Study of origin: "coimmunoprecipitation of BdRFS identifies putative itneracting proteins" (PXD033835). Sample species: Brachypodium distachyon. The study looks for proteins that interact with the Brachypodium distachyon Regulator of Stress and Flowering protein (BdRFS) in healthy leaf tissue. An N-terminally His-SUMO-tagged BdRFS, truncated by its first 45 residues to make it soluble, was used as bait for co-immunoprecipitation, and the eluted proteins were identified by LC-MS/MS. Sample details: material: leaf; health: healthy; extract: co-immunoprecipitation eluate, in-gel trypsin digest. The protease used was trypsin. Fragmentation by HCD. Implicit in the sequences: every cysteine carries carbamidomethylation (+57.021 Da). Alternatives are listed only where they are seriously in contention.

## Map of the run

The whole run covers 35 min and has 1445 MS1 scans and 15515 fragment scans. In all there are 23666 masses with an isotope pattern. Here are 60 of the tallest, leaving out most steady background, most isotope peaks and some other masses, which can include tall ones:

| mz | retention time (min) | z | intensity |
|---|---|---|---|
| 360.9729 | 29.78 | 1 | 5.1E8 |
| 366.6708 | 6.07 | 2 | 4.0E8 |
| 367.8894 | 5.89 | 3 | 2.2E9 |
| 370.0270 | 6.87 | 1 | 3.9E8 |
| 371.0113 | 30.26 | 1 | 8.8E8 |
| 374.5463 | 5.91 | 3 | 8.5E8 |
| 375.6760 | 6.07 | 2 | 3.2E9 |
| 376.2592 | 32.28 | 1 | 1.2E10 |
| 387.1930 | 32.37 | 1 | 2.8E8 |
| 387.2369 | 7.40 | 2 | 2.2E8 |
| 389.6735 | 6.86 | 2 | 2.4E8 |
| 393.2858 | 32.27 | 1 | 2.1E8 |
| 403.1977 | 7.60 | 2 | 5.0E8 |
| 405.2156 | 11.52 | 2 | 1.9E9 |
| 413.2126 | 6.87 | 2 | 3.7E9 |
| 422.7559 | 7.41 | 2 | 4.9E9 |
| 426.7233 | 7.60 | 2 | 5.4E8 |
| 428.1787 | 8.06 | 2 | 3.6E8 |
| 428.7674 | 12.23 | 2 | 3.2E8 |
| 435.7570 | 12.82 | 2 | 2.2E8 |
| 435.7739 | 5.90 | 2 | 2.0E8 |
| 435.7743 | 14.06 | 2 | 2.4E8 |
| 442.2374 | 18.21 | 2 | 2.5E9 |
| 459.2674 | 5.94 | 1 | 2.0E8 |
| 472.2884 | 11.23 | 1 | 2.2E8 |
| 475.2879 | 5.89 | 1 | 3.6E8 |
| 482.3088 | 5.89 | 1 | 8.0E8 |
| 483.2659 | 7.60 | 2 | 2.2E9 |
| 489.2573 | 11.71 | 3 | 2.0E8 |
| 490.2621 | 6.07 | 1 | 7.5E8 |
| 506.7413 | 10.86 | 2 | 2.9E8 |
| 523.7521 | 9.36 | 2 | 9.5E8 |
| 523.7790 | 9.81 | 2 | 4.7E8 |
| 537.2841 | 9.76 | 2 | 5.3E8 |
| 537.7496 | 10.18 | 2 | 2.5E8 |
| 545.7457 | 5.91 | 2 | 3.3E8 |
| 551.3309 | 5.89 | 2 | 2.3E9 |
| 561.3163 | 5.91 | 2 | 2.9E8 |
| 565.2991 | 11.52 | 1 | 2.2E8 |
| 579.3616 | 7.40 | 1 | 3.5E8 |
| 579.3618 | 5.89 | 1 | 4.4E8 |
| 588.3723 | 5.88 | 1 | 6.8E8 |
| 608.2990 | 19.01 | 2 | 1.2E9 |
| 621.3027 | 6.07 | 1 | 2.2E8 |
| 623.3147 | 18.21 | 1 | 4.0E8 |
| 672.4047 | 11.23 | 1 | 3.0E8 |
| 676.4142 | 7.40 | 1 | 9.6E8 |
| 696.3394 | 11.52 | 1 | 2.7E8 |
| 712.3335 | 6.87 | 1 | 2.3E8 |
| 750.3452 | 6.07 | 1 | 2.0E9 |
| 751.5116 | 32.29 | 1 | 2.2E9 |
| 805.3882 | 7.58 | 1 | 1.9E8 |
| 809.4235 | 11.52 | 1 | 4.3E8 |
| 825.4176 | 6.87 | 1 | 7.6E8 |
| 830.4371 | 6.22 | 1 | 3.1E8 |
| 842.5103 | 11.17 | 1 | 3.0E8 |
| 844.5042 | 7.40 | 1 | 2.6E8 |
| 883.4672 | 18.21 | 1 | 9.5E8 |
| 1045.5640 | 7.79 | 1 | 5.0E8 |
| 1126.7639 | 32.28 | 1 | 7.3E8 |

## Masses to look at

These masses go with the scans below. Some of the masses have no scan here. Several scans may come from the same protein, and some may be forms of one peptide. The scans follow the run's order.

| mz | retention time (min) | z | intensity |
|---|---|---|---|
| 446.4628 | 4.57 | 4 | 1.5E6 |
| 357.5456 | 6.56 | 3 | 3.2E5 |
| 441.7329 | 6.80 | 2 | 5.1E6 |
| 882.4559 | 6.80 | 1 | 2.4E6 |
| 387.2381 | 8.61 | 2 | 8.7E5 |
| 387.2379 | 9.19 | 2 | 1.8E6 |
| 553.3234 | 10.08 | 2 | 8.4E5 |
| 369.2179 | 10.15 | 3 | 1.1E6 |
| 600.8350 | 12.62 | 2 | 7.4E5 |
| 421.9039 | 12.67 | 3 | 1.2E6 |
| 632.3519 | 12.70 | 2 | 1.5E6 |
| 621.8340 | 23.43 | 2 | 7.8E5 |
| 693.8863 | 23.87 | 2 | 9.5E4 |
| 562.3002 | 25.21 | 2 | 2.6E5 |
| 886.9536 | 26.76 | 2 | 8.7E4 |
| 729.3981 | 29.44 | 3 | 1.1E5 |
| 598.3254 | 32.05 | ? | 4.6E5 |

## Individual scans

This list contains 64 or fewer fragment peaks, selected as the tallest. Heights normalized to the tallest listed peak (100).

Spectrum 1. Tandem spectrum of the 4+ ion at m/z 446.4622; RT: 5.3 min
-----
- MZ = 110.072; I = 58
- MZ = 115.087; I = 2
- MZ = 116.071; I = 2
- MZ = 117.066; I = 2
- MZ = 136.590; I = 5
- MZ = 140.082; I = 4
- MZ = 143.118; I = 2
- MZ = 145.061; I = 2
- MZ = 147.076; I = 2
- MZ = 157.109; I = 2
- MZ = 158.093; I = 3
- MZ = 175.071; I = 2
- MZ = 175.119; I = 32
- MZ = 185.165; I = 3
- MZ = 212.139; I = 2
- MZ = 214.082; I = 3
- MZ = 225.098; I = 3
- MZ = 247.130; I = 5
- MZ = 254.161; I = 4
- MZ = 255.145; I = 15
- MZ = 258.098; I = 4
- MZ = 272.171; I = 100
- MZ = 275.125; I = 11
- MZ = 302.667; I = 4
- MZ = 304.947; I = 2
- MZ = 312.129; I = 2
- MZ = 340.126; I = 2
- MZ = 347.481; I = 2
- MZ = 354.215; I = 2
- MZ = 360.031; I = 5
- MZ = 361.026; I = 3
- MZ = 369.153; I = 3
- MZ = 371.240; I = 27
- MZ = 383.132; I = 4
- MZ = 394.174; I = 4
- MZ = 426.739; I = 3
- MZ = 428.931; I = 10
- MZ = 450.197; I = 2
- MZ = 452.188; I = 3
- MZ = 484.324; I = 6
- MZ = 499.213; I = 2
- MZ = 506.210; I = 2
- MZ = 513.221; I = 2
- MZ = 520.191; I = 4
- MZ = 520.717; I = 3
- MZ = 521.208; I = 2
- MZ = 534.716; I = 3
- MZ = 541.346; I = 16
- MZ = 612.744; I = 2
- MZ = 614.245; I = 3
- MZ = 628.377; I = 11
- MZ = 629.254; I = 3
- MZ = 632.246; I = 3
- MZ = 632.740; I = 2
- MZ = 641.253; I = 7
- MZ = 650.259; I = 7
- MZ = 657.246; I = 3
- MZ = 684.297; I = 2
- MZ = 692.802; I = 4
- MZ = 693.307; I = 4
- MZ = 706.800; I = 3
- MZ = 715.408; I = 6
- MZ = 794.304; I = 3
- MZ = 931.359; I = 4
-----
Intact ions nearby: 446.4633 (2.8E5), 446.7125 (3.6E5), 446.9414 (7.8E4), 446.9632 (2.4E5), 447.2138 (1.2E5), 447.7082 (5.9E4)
Marked peaks: none made
Proposed peptide: unknown

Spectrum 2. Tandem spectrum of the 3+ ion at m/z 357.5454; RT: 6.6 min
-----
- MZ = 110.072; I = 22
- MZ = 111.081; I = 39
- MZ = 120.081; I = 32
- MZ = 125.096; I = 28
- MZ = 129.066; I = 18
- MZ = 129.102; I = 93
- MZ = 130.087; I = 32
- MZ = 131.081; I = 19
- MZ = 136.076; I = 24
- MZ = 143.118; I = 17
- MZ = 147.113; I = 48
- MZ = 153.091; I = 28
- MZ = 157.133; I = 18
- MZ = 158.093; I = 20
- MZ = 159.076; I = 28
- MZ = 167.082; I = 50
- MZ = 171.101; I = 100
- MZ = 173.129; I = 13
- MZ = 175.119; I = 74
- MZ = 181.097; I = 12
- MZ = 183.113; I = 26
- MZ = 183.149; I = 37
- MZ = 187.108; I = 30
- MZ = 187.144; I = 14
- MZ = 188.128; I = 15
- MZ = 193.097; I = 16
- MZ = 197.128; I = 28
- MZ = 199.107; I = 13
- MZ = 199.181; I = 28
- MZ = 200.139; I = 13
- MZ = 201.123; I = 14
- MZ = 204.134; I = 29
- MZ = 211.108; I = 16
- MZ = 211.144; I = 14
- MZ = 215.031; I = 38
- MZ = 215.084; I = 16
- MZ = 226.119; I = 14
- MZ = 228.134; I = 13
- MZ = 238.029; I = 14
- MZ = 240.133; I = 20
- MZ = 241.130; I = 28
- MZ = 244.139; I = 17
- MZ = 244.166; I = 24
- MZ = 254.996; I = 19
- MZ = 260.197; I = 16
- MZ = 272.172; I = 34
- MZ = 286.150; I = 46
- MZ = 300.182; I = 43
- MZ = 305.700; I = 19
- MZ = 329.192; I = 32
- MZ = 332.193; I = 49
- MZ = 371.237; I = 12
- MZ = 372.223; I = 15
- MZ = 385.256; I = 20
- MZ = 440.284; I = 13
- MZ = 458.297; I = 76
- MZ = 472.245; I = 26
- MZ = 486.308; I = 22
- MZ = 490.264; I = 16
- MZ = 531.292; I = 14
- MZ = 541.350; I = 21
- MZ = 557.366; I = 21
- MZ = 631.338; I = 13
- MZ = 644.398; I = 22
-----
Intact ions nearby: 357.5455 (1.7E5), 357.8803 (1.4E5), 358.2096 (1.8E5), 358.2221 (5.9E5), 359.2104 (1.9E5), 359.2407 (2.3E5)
Marked peaks:
147.113	y1
204.134	y2
332.193	y4
631.338	y7
199.107	b2
440.284	b4
129.102	y1-H2O
130.087	y1-NH3
187.108	y2-NH3
181.097	b2-H2O
Proposed peptide: TPIKDALGAGK
Match confidence: very likely, 90%

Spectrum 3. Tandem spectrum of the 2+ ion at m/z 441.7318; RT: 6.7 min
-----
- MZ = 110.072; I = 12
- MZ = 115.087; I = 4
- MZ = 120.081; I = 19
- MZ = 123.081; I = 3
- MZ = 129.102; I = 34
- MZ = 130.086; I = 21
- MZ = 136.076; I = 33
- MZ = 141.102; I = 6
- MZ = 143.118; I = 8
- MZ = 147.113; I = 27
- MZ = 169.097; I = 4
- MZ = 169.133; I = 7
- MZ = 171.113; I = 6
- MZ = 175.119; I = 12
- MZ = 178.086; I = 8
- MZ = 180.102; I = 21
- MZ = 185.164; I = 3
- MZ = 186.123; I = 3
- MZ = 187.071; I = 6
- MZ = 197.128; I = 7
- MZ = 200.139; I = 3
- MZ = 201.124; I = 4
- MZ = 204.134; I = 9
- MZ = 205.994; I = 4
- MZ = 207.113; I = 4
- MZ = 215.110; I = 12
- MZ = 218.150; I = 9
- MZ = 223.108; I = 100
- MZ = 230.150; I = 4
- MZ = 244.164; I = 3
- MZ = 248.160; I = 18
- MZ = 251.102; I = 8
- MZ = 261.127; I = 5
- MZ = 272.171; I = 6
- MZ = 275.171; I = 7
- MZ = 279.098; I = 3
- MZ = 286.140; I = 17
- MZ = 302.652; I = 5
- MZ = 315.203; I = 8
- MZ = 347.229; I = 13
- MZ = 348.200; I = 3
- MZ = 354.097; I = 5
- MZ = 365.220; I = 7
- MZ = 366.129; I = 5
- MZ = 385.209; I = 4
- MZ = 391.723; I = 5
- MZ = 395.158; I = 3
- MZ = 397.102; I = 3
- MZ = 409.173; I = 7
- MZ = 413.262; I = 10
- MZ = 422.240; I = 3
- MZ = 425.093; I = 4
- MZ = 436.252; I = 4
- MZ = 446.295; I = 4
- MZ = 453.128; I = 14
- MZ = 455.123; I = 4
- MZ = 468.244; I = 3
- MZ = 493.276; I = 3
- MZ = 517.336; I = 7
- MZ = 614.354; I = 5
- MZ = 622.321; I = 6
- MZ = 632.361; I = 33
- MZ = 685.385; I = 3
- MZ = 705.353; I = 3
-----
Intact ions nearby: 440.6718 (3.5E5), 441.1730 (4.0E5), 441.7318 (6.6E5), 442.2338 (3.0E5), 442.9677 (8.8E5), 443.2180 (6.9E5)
Marked peaks:
147.113	y1
248.160	y2
347.229	y3
446.295	y4
517.336	y5
632.361	y6
251.102	b2
366.129	b3
129.102	y1-H2O
130.086	y1-NH3
230.150	y2-H2O
614.354	y6-H2O
223.108	a2
143.118	int AV-CO
171.113	int AV
187.071	int DA
201.124	int VT
279.098	int YD
286.140	int DAV
385.209	int DAVV
136.076	Y immonium
Proposed peptide: SYDAVVTK
Match confidence: near certain, 99%

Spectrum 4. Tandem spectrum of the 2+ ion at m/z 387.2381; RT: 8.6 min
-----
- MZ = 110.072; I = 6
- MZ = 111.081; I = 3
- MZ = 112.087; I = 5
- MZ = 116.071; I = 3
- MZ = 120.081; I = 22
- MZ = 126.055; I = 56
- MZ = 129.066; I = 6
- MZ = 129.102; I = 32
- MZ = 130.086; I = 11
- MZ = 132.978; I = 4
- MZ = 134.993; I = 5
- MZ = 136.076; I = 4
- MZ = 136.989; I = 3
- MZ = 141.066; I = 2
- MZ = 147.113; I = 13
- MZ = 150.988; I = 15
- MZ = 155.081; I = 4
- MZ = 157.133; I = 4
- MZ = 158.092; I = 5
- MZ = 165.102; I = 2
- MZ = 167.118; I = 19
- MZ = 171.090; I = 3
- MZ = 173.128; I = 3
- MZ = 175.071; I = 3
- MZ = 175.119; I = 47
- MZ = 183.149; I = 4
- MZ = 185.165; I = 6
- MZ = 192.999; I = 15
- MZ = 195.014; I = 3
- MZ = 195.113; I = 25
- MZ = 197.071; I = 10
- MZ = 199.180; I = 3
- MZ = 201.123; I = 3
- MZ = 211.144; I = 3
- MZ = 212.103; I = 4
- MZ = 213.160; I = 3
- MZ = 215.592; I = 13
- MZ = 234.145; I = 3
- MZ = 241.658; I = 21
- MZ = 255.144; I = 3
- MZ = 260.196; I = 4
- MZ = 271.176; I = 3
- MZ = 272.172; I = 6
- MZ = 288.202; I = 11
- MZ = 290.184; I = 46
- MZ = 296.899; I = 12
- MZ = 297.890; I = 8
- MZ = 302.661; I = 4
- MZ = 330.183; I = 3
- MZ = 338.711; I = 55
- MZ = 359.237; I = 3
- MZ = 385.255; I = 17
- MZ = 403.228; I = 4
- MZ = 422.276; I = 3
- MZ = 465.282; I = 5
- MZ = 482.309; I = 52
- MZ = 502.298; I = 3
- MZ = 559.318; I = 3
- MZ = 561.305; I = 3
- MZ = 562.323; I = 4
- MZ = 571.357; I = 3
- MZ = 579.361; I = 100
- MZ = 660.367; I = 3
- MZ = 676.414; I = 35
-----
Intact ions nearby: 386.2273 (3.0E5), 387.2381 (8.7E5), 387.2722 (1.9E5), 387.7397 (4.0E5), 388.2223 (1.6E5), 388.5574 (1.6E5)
Marked peaks:
175.119	y1
272.172	y2
385.255	y3
482.309	y4
241.658	y4++
579.361	y5
290.184	y5++
676.414	y6
338.711	y6++
195.113	b2
502.298	b5
158.092	y1-NH3
255.144	y2-NH3
465.282	y4-NH3
167.118	a2
183.149	int PL-CO
211.144	int PL
112.087	R-NH3 immonium
Proposed peptide: PPPPLPR
Match confidence: toss-up, 50%
Runners-up: PPPPIPR, toss-up, 50%

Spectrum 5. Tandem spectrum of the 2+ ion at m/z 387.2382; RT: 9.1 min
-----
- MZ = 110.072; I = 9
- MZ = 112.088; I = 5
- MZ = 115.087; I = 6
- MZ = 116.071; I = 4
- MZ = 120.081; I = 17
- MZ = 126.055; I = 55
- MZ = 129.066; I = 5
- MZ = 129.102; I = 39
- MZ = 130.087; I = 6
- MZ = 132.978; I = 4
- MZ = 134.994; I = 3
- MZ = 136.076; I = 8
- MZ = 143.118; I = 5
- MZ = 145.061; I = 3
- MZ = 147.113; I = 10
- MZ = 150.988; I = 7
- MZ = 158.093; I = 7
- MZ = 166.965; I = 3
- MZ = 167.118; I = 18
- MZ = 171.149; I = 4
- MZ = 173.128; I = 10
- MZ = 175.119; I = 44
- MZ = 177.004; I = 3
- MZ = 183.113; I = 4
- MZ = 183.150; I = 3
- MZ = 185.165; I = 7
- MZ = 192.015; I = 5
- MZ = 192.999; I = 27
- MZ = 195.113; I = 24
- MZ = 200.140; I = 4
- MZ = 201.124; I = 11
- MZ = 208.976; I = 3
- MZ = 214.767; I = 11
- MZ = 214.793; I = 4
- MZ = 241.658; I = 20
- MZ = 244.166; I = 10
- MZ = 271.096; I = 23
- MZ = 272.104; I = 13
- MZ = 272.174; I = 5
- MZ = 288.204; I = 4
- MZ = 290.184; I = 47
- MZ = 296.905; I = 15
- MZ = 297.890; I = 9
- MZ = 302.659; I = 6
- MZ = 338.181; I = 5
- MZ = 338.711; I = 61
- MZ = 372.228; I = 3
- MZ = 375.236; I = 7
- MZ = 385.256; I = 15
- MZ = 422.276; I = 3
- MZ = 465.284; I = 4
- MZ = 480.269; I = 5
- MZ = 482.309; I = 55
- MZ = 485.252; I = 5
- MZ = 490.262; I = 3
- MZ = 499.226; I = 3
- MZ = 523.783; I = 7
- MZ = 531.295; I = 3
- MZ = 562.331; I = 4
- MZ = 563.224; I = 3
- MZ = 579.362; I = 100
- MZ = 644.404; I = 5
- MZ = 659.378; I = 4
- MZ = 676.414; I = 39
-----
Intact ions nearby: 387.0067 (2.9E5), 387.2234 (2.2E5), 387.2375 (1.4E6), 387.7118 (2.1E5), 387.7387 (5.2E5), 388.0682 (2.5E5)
Marked peaks:
175.119	y1
272.174	y2
385.256	y3
482.309	y4
241.658	y4++
579.362	y5
290.184	y5++
676.414	y6
338.711	y6++
195.113	b2
158.093	y1-NH3
465.284	y4-NH3
562.331	y5-NH3
167.118	a2
112.088	R-NH3 immonium
Proposed peptide: PPPPLPR
Match confidence: toss-up, 50%
Runners-up: PPPPIPR, toss-up, 50%

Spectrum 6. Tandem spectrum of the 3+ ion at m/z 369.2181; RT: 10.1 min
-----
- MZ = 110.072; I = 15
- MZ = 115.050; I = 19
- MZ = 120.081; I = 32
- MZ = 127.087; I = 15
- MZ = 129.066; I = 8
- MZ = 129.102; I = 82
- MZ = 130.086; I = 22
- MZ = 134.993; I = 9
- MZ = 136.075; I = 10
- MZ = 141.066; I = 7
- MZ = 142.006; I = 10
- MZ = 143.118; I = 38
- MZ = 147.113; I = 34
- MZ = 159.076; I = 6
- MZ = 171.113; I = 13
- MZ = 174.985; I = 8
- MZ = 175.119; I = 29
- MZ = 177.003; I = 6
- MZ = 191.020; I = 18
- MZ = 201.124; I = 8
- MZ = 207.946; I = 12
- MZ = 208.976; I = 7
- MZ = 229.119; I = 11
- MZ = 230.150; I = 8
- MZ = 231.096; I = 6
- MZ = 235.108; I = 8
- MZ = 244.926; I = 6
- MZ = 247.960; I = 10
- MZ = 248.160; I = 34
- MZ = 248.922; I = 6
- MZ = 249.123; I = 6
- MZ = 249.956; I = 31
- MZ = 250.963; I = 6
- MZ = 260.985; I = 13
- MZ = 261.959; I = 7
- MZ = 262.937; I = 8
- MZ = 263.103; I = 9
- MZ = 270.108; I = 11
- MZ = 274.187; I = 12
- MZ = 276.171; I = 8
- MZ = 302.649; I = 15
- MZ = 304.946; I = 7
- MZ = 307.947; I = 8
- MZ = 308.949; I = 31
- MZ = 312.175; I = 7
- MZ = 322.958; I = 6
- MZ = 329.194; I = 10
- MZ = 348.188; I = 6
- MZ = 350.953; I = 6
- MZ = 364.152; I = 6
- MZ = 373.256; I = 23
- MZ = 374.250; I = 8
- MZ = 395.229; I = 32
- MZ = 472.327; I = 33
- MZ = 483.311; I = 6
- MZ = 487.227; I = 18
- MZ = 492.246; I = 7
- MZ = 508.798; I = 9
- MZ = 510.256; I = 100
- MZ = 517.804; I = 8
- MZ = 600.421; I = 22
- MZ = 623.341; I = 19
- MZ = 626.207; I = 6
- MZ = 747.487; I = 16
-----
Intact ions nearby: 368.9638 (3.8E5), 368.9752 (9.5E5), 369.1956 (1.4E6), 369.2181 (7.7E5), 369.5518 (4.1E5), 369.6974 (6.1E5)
Marked peaks:
175.119	y1
274.187	y2
373.256	y3
472.327	y4
600.421	y5
747.487	y6
374.250	y6++
517.804	y9++
129.066	b2
508.798	y9-H2O++
120.081	F immonium
Proposed peptide: AGTEFKVVVR
Match confidence: near certain, 99%

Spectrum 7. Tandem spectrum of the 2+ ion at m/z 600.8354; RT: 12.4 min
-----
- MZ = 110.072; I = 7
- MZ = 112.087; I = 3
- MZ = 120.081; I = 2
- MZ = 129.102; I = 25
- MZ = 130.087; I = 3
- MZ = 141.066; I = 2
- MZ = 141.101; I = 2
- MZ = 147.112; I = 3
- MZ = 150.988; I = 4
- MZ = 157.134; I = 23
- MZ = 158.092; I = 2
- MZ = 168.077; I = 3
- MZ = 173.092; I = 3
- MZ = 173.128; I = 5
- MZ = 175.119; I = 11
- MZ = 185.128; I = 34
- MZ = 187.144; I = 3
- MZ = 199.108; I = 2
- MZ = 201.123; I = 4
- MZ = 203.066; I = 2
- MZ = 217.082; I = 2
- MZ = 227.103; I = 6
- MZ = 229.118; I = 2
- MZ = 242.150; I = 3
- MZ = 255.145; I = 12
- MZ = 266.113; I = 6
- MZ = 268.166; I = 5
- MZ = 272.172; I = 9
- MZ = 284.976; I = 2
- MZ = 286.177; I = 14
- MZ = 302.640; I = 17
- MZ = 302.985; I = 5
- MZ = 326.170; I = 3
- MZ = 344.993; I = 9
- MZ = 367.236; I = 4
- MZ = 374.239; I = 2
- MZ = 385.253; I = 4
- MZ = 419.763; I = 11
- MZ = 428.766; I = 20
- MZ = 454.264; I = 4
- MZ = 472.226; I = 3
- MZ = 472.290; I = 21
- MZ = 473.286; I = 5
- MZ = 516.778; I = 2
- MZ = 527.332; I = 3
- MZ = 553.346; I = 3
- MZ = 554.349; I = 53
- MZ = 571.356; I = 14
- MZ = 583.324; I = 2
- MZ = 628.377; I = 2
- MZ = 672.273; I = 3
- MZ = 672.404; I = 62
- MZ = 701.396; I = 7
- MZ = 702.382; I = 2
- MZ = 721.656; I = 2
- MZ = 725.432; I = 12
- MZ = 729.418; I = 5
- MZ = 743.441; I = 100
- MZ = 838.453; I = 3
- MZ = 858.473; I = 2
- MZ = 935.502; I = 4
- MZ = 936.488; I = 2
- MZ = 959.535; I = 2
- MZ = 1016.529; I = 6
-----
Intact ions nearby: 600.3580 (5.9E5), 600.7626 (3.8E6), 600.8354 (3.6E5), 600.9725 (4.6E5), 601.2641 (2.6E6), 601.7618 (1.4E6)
Marked peaks:
175.119	y1
272.172	y2
527.332	y5
628.377	y6
729.418	y7
858.473	y8
1016.529	y10
185.128	b2
242.150	b3
158.092	y1-NH3
255.145	y2-NH3
157.134	a2
112.087	R-NH3 immonium
Proposed peptide: ALGTETTGVVPR
Match confidence: near certain, 99%

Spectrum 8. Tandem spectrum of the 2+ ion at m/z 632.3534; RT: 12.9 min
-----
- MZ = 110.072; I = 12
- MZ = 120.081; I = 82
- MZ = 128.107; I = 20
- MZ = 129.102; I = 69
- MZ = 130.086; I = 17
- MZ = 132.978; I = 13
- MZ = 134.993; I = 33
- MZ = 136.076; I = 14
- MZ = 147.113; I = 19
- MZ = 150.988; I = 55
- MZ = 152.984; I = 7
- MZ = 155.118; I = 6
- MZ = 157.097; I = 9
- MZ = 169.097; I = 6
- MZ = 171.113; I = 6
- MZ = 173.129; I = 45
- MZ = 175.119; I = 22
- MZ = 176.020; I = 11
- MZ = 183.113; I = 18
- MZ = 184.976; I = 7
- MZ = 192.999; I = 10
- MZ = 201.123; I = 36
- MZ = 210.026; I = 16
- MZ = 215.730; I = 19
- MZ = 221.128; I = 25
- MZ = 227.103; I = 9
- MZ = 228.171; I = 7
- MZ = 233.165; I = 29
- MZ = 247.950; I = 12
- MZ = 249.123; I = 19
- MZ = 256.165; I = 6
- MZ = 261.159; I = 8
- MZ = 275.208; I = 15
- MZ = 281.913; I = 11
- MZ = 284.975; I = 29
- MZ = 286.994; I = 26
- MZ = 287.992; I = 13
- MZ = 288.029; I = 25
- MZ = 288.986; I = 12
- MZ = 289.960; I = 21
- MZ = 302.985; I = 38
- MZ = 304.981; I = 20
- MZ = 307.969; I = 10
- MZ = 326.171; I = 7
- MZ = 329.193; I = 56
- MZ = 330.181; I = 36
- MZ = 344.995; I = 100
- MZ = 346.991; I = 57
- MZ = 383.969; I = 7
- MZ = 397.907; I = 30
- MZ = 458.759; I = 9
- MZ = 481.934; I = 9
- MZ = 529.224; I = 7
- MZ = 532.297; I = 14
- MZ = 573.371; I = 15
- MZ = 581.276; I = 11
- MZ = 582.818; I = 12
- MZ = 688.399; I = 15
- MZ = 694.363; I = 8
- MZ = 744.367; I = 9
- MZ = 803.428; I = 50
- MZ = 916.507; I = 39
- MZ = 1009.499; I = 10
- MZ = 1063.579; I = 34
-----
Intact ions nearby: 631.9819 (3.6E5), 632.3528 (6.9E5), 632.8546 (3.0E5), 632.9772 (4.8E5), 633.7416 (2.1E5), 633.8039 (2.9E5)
Marked peaks:
147.113	y1
275.208	y2
573.371	y5
688.399	y6
803.428	y7
916.507	y8
458.759	y8++
1063.579	y9
532.297	y9++
582.818	y10++
201.123	b2
129.102	y1-H2O
130.086	y1-NH3
183.113	b2-H2O
330.181	b3-H2O
173.129	a2
120.081	F immonium
Proposed peptide: VTFLDDAQVKK
Match confidence: near certain, 99%

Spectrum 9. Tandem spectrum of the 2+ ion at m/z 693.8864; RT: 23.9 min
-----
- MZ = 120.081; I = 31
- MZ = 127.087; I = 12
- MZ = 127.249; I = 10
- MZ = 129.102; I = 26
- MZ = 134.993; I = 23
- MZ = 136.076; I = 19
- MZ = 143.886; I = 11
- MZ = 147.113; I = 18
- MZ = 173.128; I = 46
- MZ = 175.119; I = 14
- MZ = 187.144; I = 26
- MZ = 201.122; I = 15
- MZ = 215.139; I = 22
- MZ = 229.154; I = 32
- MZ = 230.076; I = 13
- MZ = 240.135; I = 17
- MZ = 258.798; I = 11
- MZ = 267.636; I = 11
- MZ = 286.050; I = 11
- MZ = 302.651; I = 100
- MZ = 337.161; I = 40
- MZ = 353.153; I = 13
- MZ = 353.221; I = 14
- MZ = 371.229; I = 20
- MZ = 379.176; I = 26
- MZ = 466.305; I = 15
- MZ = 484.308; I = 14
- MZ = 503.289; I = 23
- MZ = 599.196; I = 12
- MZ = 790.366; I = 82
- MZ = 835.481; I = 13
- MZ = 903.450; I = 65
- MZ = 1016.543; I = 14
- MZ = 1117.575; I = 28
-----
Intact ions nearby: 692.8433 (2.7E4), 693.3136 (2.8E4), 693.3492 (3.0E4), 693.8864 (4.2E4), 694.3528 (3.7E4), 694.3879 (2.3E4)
Marked peaks:
175.119	y1
503.289	y5
790.366	y8
903.450	y9
1016.543	y10
1117.575	y11
371.229	b4
484.308	b5
353.221	b4-H2O
466.305	b5-H2O
Proposed peptide: IGVTLLGS(fo)DGTGIR
Match confidence: long shot, 35%

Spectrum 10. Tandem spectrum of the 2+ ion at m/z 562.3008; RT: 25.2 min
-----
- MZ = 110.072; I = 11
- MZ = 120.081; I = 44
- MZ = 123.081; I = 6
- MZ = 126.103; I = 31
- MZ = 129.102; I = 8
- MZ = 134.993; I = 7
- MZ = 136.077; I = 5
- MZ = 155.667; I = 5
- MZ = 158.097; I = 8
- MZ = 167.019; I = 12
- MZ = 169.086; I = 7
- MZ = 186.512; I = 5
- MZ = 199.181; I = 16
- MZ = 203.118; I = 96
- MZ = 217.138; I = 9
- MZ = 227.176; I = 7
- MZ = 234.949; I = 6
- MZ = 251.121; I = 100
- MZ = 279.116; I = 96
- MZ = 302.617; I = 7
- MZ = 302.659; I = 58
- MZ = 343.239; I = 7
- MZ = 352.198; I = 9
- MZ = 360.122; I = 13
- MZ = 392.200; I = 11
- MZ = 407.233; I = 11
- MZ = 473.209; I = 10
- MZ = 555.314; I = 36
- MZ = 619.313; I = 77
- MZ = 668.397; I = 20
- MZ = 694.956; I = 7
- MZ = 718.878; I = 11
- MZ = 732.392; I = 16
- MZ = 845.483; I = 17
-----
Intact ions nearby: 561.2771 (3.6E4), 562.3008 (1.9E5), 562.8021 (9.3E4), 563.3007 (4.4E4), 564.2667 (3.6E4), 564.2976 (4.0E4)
Marked peaks:
407.233	y3
619.313	y5
732.392	y6
845.483	y7
279.116	b2
392.200	b3
129.102	y1-H2O
555.314	y5-CH4SO
668.397	y6-CH4SO
251.121	a2
199.181	int II-CO
227.176	int II
360.122	int PDM(ox)
473.209	int IPDM(ox)
120.081	F immonium
Proposed peptide: FMIIPDM(ox)LK
Match confidence: near certain, 98%

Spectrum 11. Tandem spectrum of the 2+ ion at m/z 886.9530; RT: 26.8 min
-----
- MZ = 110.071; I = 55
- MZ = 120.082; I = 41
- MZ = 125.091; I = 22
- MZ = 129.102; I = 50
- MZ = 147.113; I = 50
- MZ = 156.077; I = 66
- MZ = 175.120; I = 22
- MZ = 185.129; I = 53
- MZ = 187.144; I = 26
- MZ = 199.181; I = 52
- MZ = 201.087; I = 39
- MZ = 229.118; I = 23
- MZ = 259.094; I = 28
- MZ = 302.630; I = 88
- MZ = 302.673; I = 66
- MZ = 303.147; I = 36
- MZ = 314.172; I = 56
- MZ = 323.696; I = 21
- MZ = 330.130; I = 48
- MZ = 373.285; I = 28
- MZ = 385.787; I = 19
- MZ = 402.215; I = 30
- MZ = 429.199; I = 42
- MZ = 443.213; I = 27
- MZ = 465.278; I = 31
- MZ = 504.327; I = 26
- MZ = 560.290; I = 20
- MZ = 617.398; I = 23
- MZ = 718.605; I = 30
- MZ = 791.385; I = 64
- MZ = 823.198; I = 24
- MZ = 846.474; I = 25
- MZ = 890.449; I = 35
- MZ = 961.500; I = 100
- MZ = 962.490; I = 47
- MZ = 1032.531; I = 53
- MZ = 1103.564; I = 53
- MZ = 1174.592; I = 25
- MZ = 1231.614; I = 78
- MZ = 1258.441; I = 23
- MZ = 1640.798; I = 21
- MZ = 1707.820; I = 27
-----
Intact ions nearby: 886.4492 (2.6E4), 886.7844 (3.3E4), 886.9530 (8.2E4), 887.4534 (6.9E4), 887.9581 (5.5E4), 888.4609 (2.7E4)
Marked peaks:
156.077	y1
303.147	y2
402.215	y3
791.385	y8
890.449	y9
961.500	y10
1032.531	y11
1103.564	y12
1174.592	y13
1231.614	y14
185.129	b2
314.172	b3
443.213	b4
201.087	int AE
229.118	int EV
259.094	int EE
330.130	int AEE
429.199	int AEEV
110.071	H immonium
120.082	F immonium
Proposed peptide: IAEEVGAAAAVGAGGFVFH
Match confidence: near certain, 99%

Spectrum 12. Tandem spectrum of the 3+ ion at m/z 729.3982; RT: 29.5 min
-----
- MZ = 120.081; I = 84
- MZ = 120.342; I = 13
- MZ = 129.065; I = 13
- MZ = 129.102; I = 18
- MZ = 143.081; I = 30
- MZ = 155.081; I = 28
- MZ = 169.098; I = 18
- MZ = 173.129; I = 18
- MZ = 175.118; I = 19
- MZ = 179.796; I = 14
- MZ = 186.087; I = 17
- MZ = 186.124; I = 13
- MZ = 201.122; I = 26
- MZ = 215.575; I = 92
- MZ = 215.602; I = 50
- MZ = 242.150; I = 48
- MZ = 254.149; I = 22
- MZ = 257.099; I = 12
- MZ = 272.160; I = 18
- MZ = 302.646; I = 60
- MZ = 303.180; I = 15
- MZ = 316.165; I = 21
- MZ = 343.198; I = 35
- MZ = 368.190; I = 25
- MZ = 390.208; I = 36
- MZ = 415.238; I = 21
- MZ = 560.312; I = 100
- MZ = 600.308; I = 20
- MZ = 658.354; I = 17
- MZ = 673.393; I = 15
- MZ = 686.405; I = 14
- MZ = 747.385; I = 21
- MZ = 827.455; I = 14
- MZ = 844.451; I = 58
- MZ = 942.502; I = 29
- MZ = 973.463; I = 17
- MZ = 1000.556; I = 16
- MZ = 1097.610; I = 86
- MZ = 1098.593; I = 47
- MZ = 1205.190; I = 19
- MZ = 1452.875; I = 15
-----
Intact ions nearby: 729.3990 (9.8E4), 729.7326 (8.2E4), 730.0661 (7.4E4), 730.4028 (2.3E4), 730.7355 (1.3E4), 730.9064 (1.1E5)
Marked peaks:
175.118	y1
303.180	y3
390.208	y4
560.312	y6
673.393	y7
844.451	y9
1000.556	y11
1097.610	y12
143.081	b2
242.150	b3
343.198	b4
658.354	b7
942.502	b10
129.065	int GA
155.081	int PG
169.098	int PA
173.129	int VT-CO
186.087	int GQ
201.122	int VT
254.149	int PGV
272.160	int AVT
316.165	int PAF
368.190	int PGVN
120.081	F immonium
Proposed peptide: AAVTPAFVGQFPGVNGLGISGAR
Match confidence: near certain, 99%

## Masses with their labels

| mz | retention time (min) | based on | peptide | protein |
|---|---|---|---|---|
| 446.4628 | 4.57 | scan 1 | unknown | - |
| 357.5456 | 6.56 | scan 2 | TPIKDALGAGK | ribose-5-phosphate isomerase (I1H368) |
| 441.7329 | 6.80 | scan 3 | SYDAVVTK | Aminomethyltransferase (I1J202) |
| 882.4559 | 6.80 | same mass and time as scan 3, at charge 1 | SYDAVVTK | Aminomethyltransferase (I1J202) |
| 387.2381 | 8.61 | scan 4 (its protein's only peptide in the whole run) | PPPPLPR (I or L uncertain) | Formin-like protein (I1GSV1) (rests on one peptide) |
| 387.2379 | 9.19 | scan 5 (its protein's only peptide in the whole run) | PPPPLPR (I or L uncertain) | Formin-like protein (I1GSV1) (rests on one peptide) |
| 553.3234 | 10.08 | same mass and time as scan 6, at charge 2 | AGTEFKVVVR | Aminomethyltransferase (I1J202) |
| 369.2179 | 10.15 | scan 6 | AGTEFKVVVR | Aminomethyltransferase (I1J202) |
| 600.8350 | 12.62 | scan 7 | ALGTETTGVVPR | Glutamine synthetase (I1J2T4) |
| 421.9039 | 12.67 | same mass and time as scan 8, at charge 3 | VTFLDDAQVKK | Germin-like protein (A0A2K2D1T6) |
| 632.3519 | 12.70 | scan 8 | VTFLDDAQVKK | Germin-like protein (A0A2K2D1T6) |
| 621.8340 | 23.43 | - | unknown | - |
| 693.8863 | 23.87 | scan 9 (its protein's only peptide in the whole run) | IGVTLLGS(fo)DGTGIR (only a guess) | PLAT domain-containing protein (I1IYE3), if the peptide is right (rests on one peptide) |
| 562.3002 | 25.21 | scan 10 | FMIIPDM(ox)LK | Small nuclear ribonucleoprotein Sm D3 (I1HW00) |
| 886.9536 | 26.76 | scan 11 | IAEEVGAAAAVGAGGFVFH | Abscisic stress ripening (I1IN83) |
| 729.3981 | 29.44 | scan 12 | AAVTPAFVGQFPGVNGLGISGAR | Germin-like protein (A0A2K2D1T6) |
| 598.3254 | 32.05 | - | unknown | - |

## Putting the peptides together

- Scans 3 and 6: 2 peptides of Aminomethyltransferase (LOC100824957, I1J202). These scans cover residues 380-389 and 392-399 of its 411 residues.
- Scans 8 and 12: 2 peptides of Germin-like protein (BRADI_3g37680v3, A0A2K2D1T6). These scans cover residues 123-145 and 247-257 of its 266 residues.